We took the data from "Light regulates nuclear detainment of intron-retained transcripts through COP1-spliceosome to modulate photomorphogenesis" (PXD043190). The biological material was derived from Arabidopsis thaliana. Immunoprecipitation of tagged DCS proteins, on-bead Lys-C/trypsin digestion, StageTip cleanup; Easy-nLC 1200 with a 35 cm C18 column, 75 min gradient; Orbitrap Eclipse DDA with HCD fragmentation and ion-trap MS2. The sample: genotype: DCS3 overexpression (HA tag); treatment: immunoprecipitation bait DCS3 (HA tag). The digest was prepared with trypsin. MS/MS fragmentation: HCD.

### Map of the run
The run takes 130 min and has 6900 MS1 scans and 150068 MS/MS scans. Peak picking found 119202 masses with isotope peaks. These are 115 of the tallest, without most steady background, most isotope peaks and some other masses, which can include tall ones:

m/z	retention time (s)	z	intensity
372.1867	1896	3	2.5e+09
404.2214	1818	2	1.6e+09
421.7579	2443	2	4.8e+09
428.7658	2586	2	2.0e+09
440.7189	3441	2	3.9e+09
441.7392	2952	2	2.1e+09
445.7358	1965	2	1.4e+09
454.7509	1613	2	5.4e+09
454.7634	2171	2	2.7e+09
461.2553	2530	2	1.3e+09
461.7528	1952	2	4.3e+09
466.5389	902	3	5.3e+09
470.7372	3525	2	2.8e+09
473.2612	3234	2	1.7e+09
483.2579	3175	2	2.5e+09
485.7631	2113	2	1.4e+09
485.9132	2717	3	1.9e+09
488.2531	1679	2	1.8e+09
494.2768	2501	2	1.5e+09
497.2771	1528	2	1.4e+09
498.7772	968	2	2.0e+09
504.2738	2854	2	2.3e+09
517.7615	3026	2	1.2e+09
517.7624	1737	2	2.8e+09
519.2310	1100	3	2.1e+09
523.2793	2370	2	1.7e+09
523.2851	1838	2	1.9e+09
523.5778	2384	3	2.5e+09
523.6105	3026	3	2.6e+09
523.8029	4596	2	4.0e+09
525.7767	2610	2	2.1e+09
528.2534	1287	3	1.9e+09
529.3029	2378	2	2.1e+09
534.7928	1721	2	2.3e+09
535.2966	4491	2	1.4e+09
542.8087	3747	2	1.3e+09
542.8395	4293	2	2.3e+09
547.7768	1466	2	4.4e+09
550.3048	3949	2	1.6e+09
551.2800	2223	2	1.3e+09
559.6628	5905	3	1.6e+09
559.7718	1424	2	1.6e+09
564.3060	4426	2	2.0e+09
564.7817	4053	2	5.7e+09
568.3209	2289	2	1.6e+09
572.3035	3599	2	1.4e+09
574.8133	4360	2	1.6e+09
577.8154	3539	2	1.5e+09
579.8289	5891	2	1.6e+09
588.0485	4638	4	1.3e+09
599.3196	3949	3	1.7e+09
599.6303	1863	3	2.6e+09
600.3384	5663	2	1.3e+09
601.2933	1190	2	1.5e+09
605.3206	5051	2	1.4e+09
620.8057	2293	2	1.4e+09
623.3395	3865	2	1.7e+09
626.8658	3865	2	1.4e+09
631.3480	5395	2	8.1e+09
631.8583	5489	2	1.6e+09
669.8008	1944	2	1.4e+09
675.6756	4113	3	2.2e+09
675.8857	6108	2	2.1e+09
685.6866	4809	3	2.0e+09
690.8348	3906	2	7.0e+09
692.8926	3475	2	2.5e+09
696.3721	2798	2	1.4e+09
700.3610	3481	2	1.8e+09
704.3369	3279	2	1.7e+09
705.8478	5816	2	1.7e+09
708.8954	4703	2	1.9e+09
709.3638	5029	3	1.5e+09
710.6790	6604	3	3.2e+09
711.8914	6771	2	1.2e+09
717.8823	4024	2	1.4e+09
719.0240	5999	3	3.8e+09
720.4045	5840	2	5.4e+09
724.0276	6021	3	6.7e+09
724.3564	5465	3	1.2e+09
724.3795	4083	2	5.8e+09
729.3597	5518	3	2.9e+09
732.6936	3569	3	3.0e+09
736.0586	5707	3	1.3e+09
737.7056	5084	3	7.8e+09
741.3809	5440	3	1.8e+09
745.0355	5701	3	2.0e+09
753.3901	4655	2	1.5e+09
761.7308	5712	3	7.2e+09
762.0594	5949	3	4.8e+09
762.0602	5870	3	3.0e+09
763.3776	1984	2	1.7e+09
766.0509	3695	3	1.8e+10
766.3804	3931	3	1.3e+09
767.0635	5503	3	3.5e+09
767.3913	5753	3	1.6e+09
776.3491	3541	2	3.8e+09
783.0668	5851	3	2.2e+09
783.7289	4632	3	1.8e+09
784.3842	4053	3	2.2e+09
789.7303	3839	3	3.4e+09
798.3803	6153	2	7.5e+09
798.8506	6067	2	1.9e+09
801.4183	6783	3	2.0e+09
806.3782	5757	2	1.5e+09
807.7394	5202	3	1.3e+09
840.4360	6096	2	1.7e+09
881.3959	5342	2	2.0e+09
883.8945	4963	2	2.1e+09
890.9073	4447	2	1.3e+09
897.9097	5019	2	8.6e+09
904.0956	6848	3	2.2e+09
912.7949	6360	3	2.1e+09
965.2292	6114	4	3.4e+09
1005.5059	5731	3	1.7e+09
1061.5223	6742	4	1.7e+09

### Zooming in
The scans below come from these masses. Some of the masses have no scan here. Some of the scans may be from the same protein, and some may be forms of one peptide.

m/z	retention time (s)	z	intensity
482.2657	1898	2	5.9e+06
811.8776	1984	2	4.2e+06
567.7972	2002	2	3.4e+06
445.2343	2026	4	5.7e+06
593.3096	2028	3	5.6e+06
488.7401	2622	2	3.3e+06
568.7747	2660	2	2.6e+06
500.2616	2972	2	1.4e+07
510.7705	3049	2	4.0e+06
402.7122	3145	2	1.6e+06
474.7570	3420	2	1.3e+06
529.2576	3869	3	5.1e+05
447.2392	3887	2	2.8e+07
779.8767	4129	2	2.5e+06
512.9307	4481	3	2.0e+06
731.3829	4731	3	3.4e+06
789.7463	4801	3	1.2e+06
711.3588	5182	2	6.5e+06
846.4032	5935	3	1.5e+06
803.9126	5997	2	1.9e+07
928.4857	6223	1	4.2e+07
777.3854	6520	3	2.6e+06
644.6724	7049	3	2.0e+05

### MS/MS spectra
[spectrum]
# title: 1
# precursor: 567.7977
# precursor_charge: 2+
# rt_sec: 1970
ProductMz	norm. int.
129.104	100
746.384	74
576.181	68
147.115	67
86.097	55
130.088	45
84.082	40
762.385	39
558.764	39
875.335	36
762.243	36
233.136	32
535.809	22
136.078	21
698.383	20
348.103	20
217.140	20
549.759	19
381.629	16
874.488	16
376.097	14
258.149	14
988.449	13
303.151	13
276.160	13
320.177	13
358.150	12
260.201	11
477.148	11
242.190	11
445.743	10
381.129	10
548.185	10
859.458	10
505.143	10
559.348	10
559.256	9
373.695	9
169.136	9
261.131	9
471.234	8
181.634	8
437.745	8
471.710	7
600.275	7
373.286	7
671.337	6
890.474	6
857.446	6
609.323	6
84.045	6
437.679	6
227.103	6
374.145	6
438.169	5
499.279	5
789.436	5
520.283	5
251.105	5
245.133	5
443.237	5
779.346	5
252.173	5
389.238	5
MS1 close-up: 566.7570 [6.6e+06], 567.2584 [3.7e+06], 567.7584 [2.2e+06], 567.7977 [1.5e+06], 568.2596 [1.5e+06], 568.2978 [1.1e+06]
Top candidate: not identified

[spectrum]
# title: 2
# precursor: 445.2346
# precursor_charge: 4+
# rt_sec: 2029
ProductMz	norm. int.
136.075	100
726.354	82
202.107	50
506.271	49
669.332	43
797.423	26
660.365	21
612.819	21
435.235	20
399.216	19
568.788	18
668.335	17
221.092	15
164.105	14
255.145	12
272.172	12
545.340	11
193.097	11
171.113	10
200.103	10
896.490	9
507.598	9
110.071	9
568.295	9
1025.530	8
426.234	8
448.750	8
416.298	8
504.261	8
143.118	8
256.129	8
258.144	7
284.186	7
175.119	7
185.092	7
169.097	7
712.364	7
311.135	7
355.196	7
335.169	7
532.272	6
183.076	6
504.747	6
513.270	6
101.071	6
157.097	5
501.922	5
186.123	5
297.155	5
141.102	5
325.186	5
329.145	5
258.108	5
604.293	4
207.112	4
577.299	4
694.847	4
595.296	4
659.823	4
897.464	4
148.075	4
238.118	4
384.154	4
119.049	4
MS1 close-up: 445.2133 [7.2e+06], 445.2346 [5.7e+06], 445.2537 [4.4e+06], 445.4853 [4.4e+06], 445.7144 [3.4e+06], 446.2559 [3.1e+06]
Top candidate: VASPAQAQEVHDELRK [0.99]
Protein: Triosephosphate isomerase, cytosolic (CTIMC, P48491)
What each peak is: immonium Q 101.07, immonium H 110.07, a_2 143.12, b_2 171.11, ASP-H2O internal 238.12, ASP internal 256.13, b_3 258.14, PAQ internal 297.16, AQE-H2O internal 311.14, AQE internal 329.15, b_4 355.20, y_6 2+ 399.22, y_3 416.30, b_5 426.23, y_7 2+ 448.75, y_8-H2O 2+ 504.26, y_13 3+ 507.60, y_8 2+ 513.27, y_4 545.34, y_9-H2O 2+ 568.30, y_9-NH3 2+ 568.79, y_9 2+ 577.30, y_10 2+ 612.82, y_5 660.37, y_11-NH3 2+ 668.34, y_12 2+ 712.36, y_6 797.42, y_7 896.49, y_8 1025.53

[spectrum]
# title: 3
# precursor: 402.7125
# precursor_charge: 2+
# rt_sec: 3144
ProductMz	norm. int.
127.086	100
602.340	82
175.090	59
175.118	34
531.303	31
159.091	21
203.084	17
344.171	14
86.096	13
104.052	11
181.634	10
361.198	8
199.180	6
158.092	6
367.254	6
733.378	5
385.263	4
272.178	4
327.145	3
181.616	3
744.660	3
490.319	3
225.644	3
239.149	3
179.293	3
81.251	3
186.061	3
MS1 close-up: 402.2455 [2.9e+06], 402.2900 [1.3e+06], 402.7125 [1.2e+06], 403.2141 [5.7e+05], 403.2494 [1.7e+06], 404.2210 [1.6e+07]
Top candidate: AMAGLWR [0.99]
Protein: isocitrate dehydrogenase (NADP(+)) (AT9943_LOCUS3897, A0A7G2E0U0)
What each peak is: immonium L/I 86.10, immonium M 104.05, y_1-NH3 158.09, immonium W 159.09, a_2 175.09, y_1 175.12, b_2 203.08, y_2-NH3 344.17, y_2 361.20, y_4 531.30, y_5 602.34, y_6 733.38

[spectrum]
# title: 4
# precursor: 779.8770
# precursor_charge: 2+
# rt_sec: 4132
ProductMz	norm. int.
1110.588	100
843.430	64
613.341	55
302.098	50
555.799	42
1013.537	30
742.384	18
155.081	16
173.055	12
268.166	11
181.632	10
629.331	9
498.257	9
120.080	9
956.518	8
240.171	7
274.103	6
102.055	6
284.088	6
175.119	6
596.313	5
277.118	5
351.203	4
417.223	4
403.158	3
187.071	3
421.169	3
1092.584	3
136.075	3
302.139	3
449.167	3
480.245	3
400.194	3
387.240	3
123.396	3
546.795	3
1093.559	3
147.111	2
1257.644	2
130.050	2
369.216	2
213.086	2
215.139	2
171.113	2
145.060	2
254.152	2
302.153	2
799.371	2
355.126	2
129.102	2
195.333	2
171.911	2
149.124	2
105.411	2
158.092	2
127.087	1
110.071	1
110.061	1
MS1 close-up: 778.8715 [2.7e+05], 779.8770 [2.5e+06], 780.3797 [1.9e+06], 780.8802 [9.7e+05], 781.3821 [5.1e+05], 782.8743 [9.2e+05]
Top candidate: DGEFPGITEPVNQR [0.99]
Protein: Pentatricopeptide repeat-containing protein At3g06430, chloroplastic (EMB2750, Q9SQU6)
What each peak is: immonium E 102.06, immonium F 120.08, PG-CO internal 127.09, a_2 145.06, PG internal 155.08, y_1-NH3 158.09, GI internal 171.11, b_2 173.06, y_1 175.12, GE internal 187.07, IT internal 215.14, PGI internal 268.17, a_3 274.10, EF internal 277.12, b_3-H2O 284.09, b_3 302.10, PGIT internal 369.22, y_3-NH3 400.19, y_3 417.22, a_4 421.17, b_4 449.17, PGITE internal 498.26, y_10-H2O 2+ 546.80, y_10 2+ 555.80, y_5-NH3 596.31, y_5 613.34, y_11 2+ 629.33, y_6 742.38, y_7 843.43, y_8 956.52, y_9 1013.54, y_10-H2O 1092.58, y_10-NH3 1093.56, y_10 1110.59

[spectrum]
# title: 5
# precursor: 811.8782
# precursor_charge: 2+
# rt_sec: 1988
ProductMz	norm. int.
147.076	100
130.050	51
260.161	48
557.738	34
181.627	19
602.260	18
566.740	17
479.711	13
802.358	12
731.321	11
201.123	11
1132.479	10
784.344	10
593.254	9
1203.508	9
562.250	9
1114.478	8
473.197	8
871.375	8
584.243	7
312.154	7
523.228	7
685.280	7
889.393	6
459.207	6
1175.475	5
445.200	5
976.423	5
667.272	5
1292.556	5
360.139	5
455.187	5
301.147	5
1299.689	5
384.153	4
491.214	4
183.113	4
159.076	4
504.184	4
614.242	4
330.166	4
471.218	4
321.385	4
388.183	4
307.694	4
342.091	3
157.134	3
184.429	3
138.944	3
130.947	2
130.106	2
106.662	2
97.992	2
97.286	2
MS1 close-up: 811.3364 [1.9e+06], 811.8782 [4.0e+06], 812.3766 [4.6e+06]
Top candidate: VTEEGSQASSSSAAAIQ [0.99]
Protein: Eukaryotic translation initiation factor 3 subunit M (F14P3.15, Q8W4A0)
What each peak is: y_1-NH3 130.05, y_1 147.08, AS internal 159.08, b_2-H2O 183.11, b_2 201.12, y_2 260.16, b_3-H2O 312.15, b_3 330.17, TEE internal 360.14, b_4 459.21, b_7 731.32, b_8-H2O 784.34, b_8 802.36, b_9-H2O 871.38, b_9 889.39, b_10 976.42, b_12-H2O 1132.48, b_13-H2O 1203.51, b_14 1292.56

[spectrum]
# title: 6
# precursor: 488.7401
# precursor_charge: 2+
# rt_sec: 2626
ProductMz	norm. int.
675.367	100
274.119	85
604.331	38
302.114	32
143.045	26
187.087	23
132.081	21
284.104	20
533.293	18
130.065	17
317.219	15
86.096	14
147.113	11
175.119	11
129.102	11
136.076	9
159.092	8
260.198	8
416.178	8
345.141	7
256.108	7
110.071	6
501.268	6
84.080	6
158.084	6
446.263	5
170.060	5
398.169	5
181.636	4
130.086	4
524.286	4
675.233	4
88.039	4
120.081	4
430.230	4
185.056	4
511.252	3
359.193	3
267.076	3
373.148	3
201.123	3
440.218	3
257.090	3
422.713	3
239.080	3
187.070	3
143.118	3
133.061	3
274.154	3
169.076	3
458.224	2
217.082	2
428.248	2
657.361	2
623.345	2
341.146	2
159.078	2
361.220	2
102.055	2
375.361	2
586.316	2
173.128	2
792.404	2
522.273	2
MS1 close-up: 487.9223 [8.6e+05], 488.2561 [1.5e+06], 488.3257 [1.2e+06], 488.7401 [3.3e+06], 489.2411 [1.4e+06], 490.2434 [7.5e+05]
Top candidate: DWAASEGIK [0.99]
Protein: Long chain acyl-CoA synthetase 7, peroxisomal (LACS7, Q8LKS5)
What each peak is: immonium K-NH3 84.08, immonium L/I 86.10, a_1 88.04, immonium E 102.06, y_1-H2O 129.10, y_1-NH3 130.09, y_1 147.11, AS internal 159.08, immonium W 159.09, EG internal 187.07, SE internal 217.08, y_2 260.20, a_2 274.12, b_2-H2O 284.10, b_2 302.11, y_3 317.22, ASEG internal 345.14, b_3 373.15, y_8-NH3 2+ 422.71, y_4-H2O 428.25, y_4 446.26, y_5 533.29, y_6-H2O 586.32, y_6 604.33, y_7-H2O 657.36, y_7 675.37

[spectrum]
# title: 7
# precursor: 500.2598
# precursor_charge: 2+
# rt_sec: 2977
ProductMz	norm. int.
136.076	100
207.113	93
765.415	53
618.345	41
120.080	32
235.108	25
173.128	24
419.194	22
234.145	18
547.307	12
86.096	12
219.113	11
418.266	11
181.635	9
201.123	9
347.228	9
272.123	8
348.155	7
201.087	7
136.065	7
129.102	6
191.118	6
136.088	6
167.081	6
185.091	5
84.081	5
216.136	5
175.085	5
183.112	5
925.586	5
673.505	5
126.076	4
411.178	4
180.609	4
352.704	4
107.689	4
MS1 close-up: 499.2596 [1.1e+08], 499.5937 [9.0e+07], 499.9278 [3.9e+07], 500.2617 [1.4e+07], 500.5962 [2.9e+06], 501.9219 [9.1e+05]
Top candidate: AYFAEAISK [0.99]
Protein: Long chain acyl-CoA synthetase 7, peroxisomal (LACS7, Q8LKS5)
What each peak is: immonium K-NH3 84.08, immonium L/I 86.10, immonium F 120.08, y_1-H2O 129.10, immonium Y 136.08, FA-CO internal 191.12, AE internal 201.09, y_4-NH3 2+ 201.12, a_2 207.11, y_2-H2O 216.14, FA internal 219.11, y_2 234.15, b_2 235.11, AEA internal 272.12, y_3 347.23, FAE internal 348.16, y_4 418.27, FAEA internal 419.19, y_5 547.31, y_6 618.35, y_7 765.42

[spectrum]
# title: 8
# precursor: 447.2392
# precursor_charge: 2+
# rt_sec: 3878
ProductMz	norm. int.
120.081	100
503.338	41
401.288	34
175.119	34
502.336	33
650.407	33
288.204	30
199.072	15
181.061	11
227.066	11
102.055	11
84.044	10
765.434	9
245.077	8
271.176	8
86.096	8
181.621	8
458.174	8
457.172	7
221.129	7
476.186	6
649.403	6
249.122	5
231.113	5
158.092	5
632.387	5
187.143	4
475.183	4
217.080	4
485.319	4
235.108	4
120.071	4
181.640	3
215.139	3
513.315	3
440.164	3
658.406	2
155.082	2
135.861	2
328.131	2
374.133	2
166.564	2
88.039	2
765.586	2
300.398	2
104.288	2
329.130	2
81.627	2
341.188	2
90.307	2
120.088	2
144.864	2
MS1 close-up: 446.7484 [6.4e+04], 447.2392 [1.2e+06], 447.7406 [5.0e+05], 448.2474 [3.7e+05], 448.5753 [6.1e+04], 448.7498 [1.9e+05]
Top candidate: EDFTIIR [0.98]
Protein: F-box protein At3g08750 (At3g08750, Q9C9Y4)
What each peak is: immonium E-H2O 84.04, immonium L/I 86.10, immonium D 88.04, a_1 102.06, immonium F 120.08, y_1-NH3 158.09, y_1 175.12, TI-CO internal 187.14, TI internal 215.14, a_2 217.08, FT-CO internal 221.13, b_2-H2O 227.07, FT-H2O internal 231.11, b_2 245.08, FT internal 249.12, y_2-NH3 271.18, y_2 288.20, b_3-H2O 374.13, y_3 401.29, b_4-H2O 475.18, y_4 502.34, y_5 649.40

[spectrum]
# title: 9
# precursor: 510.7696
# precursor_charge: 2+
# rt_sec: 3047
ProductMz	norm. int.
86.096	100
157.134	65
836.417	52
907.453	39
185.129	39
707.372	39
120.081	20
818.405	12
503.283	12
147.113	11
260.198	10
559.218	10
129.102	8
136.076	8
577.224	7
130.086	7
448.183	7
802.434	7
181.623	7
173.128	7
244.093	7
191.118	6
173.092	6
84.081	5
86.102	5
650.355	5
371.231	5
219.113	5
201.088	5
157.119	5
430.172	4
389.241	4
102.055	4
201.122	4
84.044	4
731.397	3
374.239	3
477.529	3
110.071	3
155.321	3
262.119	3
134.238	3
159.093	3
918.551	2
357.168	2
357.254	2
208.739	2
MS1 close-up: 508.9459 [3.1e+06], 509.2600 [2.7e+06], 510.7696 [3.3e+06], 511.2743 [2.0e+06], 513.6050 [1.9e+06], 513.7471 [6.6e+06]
Top candidate: LAEGFNELK [0.99]
Protein: Violaxanthin de-epoxidase, chloroplastic (VDE1, Q39249)
What each peak is: immonium E-H2O 84.04, immonium K-NH3 84.08, immonium L/I 86.10, immonium E 102.06, immonium F 120.08, y_1-H2O 129.10, y_1-NH3 130.09, y_1 147.11, a_2 157.13, AE-CO internal 173.09, b_2 185.13, AE internal 201.09, NE internal 244.09, y_2 260.20, FN internal 262.12, y_3-H2O 371.23, y_3 389.24, EGFN internal 448.18, y_4 503.28, y_5 650.36, y_6 707.37, y_7-H2O 818.41, y_7 836.42, y_8 907.45

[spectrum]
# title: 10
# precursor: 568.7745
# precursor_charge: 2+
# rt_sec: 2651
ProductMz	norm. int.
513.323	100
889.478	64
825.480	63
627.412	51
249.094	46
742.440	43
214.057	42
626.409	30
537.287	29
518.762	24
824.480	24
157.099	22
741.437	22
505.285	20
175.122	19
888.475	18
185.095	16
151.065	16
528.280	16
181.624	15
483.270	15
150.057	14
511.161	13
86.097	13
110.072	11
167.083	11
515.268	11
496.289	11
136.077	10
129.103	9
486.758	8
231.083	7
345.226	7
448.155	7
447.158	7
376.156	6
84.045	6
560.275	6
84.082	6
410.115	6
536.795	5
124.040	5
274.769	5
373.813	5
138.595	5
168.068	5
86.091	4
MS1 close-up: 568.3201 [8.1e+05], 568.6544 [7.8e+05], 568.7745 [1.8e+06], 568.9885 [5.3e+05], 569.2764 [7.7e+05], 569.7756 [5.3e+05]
Top candidate: TM[+15.9949]M[+15.9949]DLPAGLR [0.99]
Protein: Protein RETICULATA-RELATED 1, chloroplastic (AN1_LOCUS23219, A0A654G4D5)
What each peak is: immonium L/I 86.10, y_1 175.12, b_2-CH4SO 185.10, b_2-H2O 231.08, b_2 249.09, y_3 345.23, M[+15.9949]M[+15.9949]D internal 410.12, b_4-CH4SO 447.16, b_4 511.16, y_5 513.32, prec-NH3 2+ 560.28, y_6 626.41, y_7 741.44, y_8-CH4SO 824.48, y_8 888.48

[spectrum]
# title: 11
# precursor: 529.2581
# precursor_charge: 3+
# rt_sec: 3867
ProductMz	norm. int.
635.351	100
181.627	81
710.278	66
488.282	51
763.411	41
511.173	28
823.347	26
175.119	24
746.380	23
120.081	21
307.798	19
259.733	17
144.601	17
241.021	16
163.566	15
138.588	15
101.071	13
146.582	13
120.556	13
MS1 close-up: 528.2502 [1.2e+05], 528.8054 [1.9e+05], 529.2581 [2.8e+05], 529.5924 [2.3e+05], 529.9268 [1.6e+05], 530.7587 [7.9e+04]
Top candidate: DEHEAQIQFALER [0.99]
Protein: Probable methyltransferase PMT23 (At2g40280, Q9SIZ3) (or a close relative)
What each peak is: immonium Q 101.07, immonium F 120.08, y_1 175.12, y_4 488.28, b_4 511.17, y_5 635.35, b_6 710.28, y_6-NH3 746.38, y_6 763.41, b_7 823.35

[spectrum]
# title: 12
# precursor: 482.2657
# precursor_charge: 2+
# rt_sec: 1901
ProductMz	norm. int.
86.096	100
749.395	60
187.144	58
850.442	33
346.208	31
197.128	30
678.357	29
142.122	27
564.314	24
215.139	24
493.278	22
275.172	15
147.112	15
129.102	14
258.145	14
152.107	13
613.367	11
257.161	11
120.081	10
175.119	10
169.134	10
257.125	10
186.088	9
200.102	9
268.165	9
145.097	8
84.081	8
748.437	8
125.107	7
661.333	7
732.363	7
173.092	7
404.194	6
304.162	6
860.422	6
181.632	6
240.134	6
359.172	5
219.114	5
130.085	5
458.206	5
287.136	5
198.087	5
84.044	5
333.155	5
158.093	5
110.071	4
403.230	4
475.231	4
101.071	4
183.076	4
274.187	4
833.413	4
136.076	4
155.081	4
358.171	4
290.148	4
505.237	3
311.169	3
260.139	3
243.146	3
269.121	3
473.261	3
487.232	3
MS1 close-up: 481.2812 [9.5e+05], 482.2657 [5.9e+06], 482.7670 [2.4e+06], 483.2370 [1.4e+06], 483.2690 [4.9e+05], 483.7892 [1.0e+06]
Top candidate: LTANAFAQK [0.99]
Protein: Protein IQ-DOMAIN 31 (IQD31, Q8L4D8)
What each peak is: immonium Q-NH3 84.04, immonium K-NH3 84.08, immonium L/I 86.10, immonium Q 101.07, immonium F 120.08, y_1-H2O 129.10, y_1-NH3 130.09, TA-CO internal 145.10, y_1 147.11, TA-H2O internal 155.08, AN-CO internal 158.09, TA internal 173.09, AN internal 186.09, a_2 187.14, b_2-H2O 197.13, AQ internal 200.10, b_2 215.14, AF internal 219.11, ANA internal 257.13, y_2-H2O 257.16, y_2-NH3 258.15, b_3-H2O 268.17, y_2 275.17, TAN internal 287.14, AFA internal 290.15, NAF internal 333.16, y_3 346.21, TANA internal 358.17, ANAF internal 404.19, prec-H2O 2+ 473.26, y_4 493.28, y_5 564.31, y_6-NH3 661.33, y_6 678.36, y_7-NH3 732.36, y_7 749.40, y_8-NH3 833.41, y_8 850.44

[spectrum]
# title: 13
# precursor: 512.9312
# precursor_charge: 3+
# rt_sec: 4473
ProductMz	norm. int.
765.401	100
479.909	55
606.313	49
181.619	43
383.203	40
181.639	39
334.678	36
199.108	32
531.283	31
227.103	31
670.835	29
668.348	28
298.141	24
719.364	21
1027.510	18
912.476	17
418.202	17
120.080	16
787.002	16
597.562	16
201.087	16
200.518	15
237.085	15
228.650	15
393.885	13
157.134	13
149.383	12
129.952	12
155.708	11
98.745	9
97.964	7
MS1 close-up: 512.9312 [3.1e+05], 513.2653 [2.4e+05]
Top candidate: VPEALDFPHLNER [0.99]
Protein: Uncharacterized protein T26I12.40 (T26I12.40, Q9M3D3)
What each peak is: immonium F 120.08, PE-CO internal 199.11, EA internal 201.09, PE internal 227.10, PEA internal 298.14, y_5 2+ 334.68, y_6 2+ 383.20, y_3 418.20, y_12 3+ 479.91, y_4 531.28, y_10 2+ 606.31, y_5 668.35, y_11 2+ 670.84, y_12 2+ 719.36, y_6 765.40, y_7 912.48, y_8 1027.51

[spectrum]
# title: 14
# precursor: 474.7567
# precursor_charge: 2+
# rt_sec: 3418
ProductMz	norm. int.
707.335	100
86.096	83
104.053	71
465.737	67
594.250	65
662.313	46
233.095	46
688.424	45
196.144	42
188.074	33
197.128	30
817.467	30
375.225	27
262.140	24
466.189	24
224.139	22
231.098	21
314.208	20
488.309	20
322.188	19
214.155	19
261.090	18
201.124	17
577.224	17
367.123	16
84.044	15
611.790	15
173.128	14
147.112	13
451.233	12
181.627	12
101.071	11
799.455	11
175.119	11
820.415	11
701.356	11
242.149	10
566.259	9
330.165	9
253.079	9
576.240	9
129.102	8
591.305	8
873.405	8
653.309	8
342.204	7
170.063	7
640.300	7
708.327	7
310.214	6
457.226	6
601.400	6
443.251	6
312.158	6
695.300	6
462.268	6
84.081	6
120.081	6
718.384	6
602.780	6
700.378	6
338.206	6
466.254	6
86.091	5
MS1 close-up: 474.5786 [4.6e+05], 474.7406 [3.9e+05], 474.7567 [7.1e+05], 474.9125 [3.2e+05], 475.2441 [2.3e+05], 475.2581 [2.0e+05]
Top candidate: MESLLLDK [0.99]
Protein: Protein CASP (CASP, Q9LS42)
What each peak is: immonium E-H2O 84.04, immonium K-NH3 84.08, immonium L/I 86.10, immonium M 104.05, y_1-H2O 129.10, y_1 147.11, a_2 233.10, b_2 261.09, y_2 262.14, ESL-H2O internal 312.16, SLL internal 314.21, ESL internal 330.17, LLD internal 342.20, y_3 375.23, ESLL internal 443.25, y_4 488.31, y_6 688.42, y_7-H2O 799.46, y_7 817.47

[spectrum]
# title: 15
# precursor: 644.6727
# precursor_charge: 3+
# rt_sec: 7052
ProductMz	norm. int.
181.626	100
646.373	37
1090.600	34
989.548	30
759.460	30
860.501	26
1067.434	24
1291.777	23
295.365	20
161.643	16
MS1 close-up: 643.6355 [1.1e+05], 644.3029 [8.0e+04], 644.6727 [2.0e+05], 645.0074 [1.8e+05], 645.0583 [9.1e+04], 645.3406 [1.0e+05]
Top candidate: ANGWVNTVTETLSDLIAK [0.90]
Protein: Pentatricopeptide repeat-containing protein At3g06430, chloroplastic (EMB2750, Q9SQU6)
What each peak is: y_6 646.37, y_7 759.46, y_8 860.50, y_9 989.55, y_10 1090.60

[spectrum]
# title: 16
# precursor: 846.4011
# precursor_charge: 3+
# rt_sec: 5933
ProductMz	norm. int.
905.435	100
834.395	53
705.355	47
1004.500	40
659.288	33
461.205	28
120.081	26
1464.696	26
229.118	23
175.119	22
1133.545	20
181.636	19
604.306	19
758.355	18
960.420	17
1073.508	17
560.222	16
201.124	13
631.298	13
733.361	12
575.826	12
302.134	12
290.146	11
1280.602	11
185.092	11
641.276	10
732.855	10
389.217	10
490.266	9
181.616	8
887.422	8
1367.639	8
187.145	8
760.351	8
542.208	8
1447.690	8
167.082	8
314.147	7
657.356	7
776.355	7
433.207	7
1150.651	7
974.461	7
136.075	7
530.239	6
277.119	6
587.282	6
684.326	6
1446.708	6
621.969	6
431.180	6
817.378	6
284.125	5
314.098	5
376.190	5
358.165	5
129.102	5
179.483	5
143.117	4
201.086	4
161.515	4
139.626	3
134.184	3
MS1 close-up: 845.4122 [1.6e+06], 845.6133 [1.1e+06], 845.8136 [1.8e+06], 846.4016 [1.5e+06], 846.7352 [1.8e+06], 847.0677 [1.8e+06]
Top candidate: VEESDVVSDLPSFEVAETNTVDR [0.99]
Protein: Protein IQ-DOMAIN 31 (IQD31, Q8L4D8)
What each peak is: immonium F 120.08, PS-H2O internal 167.08, y_1 175.12, PS internal 185.09, AE internal 201.09, a_2 201.12, b_2 229.12, FE internal 277.12, SDV-H2O internal 284.13, y_2 290.15, SDV internal 302.13, b_3 358.17, FEV internal 376.19, y_3 389.22, ESDV internal 431.18, PSFE internal 461.21, y_4 490.27, b_5-H2O 542.21, b_5 560.22, y_5-NH3 587.28, y_5 604.31, a_6 631.30, b_6-H2O 641.28, b_6 659.29, y_12 2+ 684.33, y_6 705.36, y_13 2+ 732.86, y_13 2+ isotope 733.36, b_7 758.36, y_7-NH3 817.38, y_7 834.40, y_8-H2O 887.42, y_8 905.44, b_9 960.42, y_9 1004.50, b_10 1073.51, y_10 1133.55, y_11 1280.60, y_12 1367.64, y_13-NH3 1447.69, y_13 1464.70

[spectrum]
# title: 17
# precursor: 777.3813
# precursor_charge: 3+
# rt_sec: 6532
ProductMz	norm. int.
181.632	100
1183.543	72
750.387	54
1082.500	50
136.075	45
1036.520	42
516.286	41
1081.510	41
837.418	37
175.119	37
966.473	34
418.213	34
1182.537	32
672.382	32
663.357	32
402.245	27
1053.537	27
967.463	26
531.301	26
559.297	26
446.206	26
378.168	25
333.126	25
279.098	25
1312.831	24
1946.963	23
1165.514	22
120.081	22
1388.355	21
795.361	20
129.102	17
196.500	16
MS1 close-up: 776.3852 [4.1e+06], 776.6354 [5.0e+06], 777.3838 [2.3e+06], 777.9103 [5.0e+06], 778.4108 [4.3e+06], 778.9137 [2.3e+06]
Top candidate: GAM[+15.9949]GILLVYDVTDESSFNNIR [0.99]
Protein: Ras-related protein RABE1a (RABE1A, O24466) (or a close relative)
What each peak is: immonium F 120.08, immonium Y 136.08, y_1 175.12, YD internal 279.10, b_4 333.13, VYD internal 378.17, y_3 402.25, a_5 418.21, b_5 446.21, y_4 516.29, b_6 559.30, y_5 663.36, b_7 672.38, y_6 750.39, y_7 837.42, y_8 966.47, y_9 1081.51, y_10-NH3 1165.51, y_10 1182.54

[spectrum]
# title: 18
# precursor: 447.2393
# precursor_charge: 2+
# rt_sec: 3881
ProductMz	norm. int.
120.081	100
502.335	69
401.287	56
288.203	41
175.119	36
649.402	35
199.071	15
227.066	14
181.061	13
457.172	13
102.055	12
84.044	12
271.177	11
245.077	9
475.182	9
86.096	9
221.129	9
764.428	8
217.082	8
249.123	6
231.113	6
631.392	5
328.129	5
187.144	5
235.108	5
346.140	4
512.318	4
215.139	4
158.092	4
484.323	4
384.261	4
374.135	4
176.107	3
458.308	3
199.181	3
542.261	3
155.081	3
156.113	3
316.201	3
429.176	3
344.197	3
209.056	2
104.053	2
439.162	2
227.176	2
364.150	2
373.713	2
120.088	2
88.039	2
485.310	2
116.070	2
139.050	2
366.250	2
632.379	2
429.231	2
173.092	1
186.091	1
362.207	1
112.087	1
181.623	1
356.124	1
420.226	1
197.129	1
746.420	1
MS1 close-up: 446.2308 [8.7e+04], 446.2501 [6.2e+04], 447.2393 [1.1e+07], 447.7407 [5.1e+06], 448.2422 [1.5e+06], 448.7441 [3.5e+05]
Same precursor as scan 8 and at about the same time. Shared peaks include that scan's b_2, y_1, y_2, y_3, y_4 and y_5.
Top candidate: EDFTIIR [0.99]
Protein: F-box protein At3g08750 (At3g08750, Q9C9Y4)
What each peak is: immonium E-H2O 84.04, immonium L/I 86.10, immonium D 88.04, a_1 102.06, immonium R-NH3 112.09, immonium F 120.08, y_1-NH3 158.09, y_1 175.12, TI-CO internal 187.14, TI-H2O internal 197.13, II-CO internal 199.18, TI internal 215.14, a_2 217.08, FT-CO internal 221.13, b_2-H2O 227.07, II internal 227.18, FT-H2O internal 231.11, b_2 245.08, FT internal 249.12, y_2-NH3 271.18, y_2 288.20, y_5-H2O 2+ 316.20, FTI-H2O internal 344.20, FTI internal 362.21, a_3 364.15, y_6-H2O 2+ 373.71, b_3-H2O 374.14, y_3-NH3 384.26, y_3 401.29, b_4-H2O 475.18, y_4-H2O 484.32, y_4-NH3 485.31, y_4 502.34, y_5-H2O 631.39, y_5-NH3 632.38, y_5 649.40, y_6-H2O 746.42, y_6 764.43

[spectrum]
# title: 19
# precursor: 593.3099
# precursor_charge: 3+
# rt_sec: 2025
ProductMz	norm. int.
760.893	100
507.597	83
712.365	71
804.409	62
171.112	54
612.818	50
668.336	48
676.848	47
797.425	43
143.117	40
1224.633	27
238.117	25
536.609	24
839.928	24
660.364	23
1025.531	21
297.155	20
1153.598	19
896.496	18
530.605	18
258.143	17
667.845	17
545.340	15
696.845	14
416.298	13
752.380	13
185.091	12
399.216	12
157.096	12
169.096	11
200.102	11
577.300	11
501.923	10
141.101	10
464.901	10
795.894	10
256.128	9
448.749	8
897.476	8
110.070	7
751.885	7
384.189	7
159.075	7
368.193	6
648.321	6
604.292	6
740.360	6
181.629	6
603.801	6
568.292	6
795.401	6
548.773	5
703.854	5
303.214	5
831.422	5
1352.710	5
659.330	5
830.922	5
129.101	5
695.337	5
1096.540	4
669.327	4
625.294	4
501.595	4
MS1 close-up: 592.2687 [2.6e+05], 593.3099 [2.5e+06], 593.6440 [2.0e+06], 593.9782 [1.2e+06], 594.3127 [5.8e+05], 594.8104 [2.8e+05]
Same neutral mass as scan 2, in a different charge state and at about the same time. Recurring here: that scan's y_6 2+, y_7, y_7 2+, y_8, y_9 2+, y_10 2+, y_12 2+ and y_13 3+.
Top candidate: VASPAQAQEVHDELRK [0.99]
Protein: Triosephosphate isomerase, cytosolic (CTIMC, P48491)
What each peak is: immonium H 110.07, y_1-H2O 129.10, PA-CO internal 141.10, a_2 143.12, SP-CO internal 157.10, AS internal 159.08, PA internal 169.10, b_2 171.11, SP internal 185.09, AQ internal 200.10, ASP-H2O internal 238.12, ASP internal 256.13, b_3 258.14, PAQ internal 297.16, y_2 303.21, PAQA internal 368.19, SPAQ internal 384.19, y_6 2+ 399.22, y_3 416.30, y_7 2+ 448.75, y_13 3+ 507.60, y_14 3+ 536.61, y_4 545.34, y_9-H2O 2+ 568.29, y_9 2+ 577.30, y_10 2+ 612.82, PAQAQE internal 625.29, y_5 660.36, y_11-H2O 2+ 667.85, y_11-NH3 2+ 668.34, y_11 2+ 676.85, y_12-NH3 2+ 703.85, y_12 2+ 712.37, y_13-H2O 2+ 751.89, y_13-NH3 2+ 752.38, y_13 2+ 760.89, y_14-H2O 2+ 795.40, y_14-NH3 2+ 795.89, y_6 797.43, y_14 2+ 804.41, y_15-H2O 2+ 830.92, y_15-NH3 2+ 831.42, y_15 2+ 839.93, y_7 896.50, y_8 1025.53, y_9 1153.60, y_10 1224.63

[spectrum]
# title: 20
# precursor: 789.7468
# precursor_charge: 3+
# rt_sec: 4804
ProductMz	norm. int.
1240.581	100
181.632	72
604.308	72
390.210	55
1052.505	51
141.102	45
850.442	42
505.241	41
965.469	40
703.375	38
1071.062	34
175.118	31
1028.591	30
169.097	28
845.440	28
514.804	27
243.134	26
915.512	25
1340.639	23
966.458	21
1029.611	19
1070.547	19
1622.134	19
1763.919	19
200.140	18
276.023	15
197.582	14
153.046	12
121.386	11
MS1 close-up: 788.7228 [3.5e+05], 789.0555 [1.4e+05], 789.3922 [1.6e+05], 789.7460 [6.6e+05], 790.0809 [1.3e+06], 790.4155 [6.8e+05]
Top candidate: APPNPKPVNIVSTSDFVVDQSR [0.99]
Protein: Probable carboxylesterase 18 (CXE18, Q9LT10)
What each peak is: a_2 141.10, b_2 169.10, y_1 175.12, y_3 390.21, y_4 505.24, b_10 2+ 514.80, y_5 604.31, y_6 703.38, y_7 850.44, b_9 915.51, y_8 965.47, b_10 1028.59, y_9 1052.51, y_11 1240.58, b_17 1763.92

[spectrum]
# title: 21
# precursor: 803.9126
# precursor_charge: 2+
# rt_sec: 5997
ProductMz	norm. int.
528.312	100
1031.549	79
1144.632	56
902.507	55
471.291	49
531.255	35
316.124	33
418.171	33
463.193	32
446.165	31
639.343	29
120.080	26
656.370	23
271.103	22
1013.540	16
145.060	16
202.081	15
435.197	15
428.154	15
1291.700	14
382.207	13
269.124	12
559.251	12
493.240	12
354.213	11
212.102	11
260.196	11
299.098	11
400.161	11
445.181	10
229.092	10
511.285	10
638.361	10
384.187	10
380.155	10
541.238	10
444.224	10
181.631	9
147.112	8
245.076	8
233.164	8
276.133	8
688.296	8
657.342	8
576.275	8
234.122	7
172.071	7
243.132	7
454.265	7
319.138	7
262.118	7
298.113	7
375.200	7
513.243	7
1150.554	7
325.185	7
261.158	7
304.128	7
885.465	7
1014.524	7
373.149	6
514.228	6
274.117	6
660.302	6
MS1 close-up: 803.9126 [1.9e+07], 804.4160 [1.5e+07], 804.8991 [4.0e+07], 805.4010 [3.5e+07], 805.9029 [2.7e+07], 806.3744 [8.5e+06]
Top candidate: SGGNFLEVFQGPNLK [0.99]
Protein: D-xylose-proton symporter-like 3, chloroplastic (At5g59250, Q0WWW9)
What each peak is: immonium F 120.08, b_2 145.06, y_1 147.11, GN internal 172.07, b_3 202.08, PN internal 212.10, GGN internal 229.09, FL-CO internal 233.16, NF-CO internal 234.12, LE internal 243.13, y_2 260.20, FL internal 261.16, NF internal 262.12, GPN internal 269.12, FQ internal 276.13, b_4-H2O 298.11, b_4-NH3 299.10, b_4 316.12, GNF internal 319.14, PNL internal 325.19, NFL internal 375.20, GPNL internal 382.21, a_5 435.20, b_5-H2O 445.18, b_5-NH3 446.17, y_4-NH3 454.27, b_5 463.19, y_4 471.29, y_5-NH3 511.29, y_5 528.31, b_6-NH3 559.25, b_6 576.28, y_6-NH3 639.34, y_6 656.37, b_7-NH3 688.30, y_8 902.51, y_9-H2O 1013.54, y_9-NH3 1014.52, y_9 1031.55, y_10 1144.63, y_11 1291.70

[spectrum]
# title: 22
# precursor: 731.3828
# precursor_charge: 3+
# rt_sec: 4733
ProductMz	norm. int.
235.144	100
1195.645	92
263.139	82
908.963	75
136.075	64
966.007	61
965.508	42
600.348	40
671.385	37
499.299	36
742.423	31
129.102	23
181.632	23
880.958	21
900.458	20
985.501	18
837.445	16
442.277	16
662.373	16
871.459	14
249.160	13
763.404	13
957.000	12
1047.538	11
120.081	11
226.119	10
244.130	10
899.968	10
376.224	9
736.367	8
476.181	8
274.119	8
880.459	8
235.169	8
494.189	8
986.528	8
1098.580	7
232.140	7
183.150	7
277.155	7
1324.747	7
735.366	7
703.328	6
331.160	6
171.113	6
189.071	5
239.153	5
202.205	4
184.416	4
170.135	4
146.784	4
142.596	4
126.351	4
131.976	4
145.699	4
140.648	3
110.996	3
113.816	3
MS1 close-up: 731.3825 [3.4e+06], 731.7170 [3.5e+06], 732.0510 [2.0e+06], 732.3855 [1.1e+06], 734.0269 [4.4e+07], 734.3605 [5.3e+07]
Top candidate: VYIGSFSDKPINEAATGPIGR [0.99]
Protein: EH domain-containing protein 1 (EHD1, Q94CF0)
What each peak is: immonium F 120.08, immonium Y 136.08, IG internal 171.11, y_2 232.14, a_2 235.14, DK internal 244.13, YI-CO internal 249.16, b_2 263.14, YI internal 277.16, SDK internal 331.16, b_3 376.22, y_4 442.28, y_5 499.30, y_6 600.35, y_13 2+ 662.37, y_7 671.39, b_7-H2O 736.37, y_8 742.42, y_15 2+ 763.40, y_9 871.46, y_17 2+ 880.46, y_18-NH3 2+ 900.46, y_18 2+ 908.96, y_19-NH3 2+ 957.00, y_19 2+ 965.51, y_19 2+ isotope 966.01, y_10 985.50, y_12 1195.65

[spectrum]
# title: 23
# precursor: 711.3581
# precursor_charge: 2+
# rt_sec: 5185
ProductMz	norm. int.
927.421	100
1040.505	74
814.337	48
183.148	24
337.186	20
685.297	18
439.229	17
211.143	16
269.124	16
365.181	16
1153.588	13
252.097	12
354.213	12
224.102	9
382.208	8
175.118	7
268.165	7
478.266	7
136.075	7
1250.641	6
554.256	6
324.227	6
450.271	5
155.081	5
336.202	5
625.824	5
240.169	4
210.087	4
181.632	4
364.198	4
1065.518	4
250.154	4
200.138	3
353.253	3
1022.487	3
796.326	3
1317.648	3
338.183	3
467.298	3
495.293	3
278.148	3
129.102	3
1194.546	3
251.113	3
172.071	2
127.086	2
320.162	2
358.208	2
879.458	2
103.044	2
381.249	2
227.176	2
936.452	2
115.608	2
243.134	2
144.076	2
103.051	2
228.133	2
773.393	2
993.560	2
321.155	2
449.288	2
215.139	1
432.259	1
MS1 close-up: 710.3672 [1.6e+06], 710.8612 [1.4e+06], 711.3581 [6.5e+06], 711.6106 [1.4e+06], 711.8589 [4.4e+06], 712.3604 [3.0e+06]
Top candidate: NGPIILEMDTYR [0.99]
Protein: Pyruvate dehydrogenase E1 component subunit alpha-2, mitochondrial (IAR4, Q8H1Y0)
What each peak is: GP-CO internal 127.09, immonium Y 136.08, a_2 144.08, GP internal 155.08, b_2 172.07, y_1 175.12, PI-CO internal 183.15, PI internal 211.14, LE-CO internal 215.14, II internal 227.18, LE internal 243.13, b_3-H2O 251.11, b_3-NH3 252.10, GPI internal 268.17, b_3 269.12, y_2-NH3 321.16, PII internal 324.23, y_2 338.18, a_4 354.21, b_4-H2O 364.20, b_4-NH3 365.18, GPII internal 381.25, b_4 382.21, y_3 439.23, a_5 467.30, b_5-NH3 478.27, b_5 495.29, y_4 554.26, y_10 2+ 625.82, y_5 685.30, y_6-H2O 796.33, y_6 814.34, y_7 927.42, y_8-H2O 1022.49, y_8 1040.51, y_9 1153.59, y_10 1250.64

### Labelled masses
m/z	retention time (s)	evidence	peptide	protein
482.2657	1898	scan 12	LTANAFAQK	IQD31
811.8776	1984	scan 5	VTEEGSQASSSSAAAIQ	F14P3.15
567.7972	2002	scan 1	not assigned	-
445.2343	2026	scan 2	VASPAQAQEVHDELRK	CTIMC
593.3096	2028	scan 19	VASPAQAQEVHDELRK	CTIMC
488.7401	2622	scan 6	DWAASEGIK	LACS7
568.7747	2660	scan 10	TM[+15.9949]M[+15.9949]DLPAGLR	Protein RETICULATA-RELATED 1, chloroplastic (A0A654G4D5)
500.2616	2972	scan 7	AYFAEAISK	LACS7
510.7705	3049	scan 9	LAEGFNELK	VDE1
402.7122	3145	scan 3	AMAGLWR	isocitrate dehydrogenase (NADP(+)) (A0A7G2E0U0)
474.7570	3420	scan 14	MESLLLDK	CASP
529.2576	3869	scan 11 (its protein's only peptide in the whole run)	DEHEAQIQFALER	At2g40280 (or a close relative) (rests on one peptide)
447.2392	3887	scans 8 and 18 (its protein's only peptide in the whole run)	EDFTIIR	At3g08750 (rests on one peptide)
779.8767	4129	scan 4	DGEFPGITEPVNQR	EMB2750
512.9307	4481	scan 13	VPEALDFPHLNER	T26I12.40
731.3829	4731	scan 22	VYIGSFSDKPINEAATGPIGR	EHD1
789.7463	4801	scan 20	APPNPKPVNIVSTSDFVVDQSR	CXE18
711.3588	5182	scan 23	NGPIILEMDTYR	IAR4
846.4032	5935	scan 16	VEESDVVSDLPSFEVAETNTVDR	IQD31
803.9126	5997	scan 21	SGGNFLEVFQGPNLK	At5g59250
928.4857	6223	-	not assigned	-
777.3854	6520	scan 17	GAM[+15.9949]GILLVYDVTDESSFNNIR	RABE1A (or a close relative)
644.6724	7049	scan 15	ANGWVNTVTETLSDLIAK	EMB2750

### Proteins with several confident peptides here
- Scans 4 and 15: 2 peptides of Pentatricopeptide repeat-containing protein At3g06430, chloroplastic (EMB2750, Q9SQU6). These scans cover residues 54-67 and 84-101 of its 486 residues.
- Scans 6 and 7: 2 peptides of Long chain acyl-CoA synthetase 7, peroxisomal (LACS7, Q8LKS5). These scans cover residues 603-611 and 677-685 of its 700 residues.
- Scans 12 and 16: 2 peptides of Protein IQ-DOMAIN 31 (IQD31, Q8L4D8). These scans cover residues 41-63 and 212-220 of its 587 residues.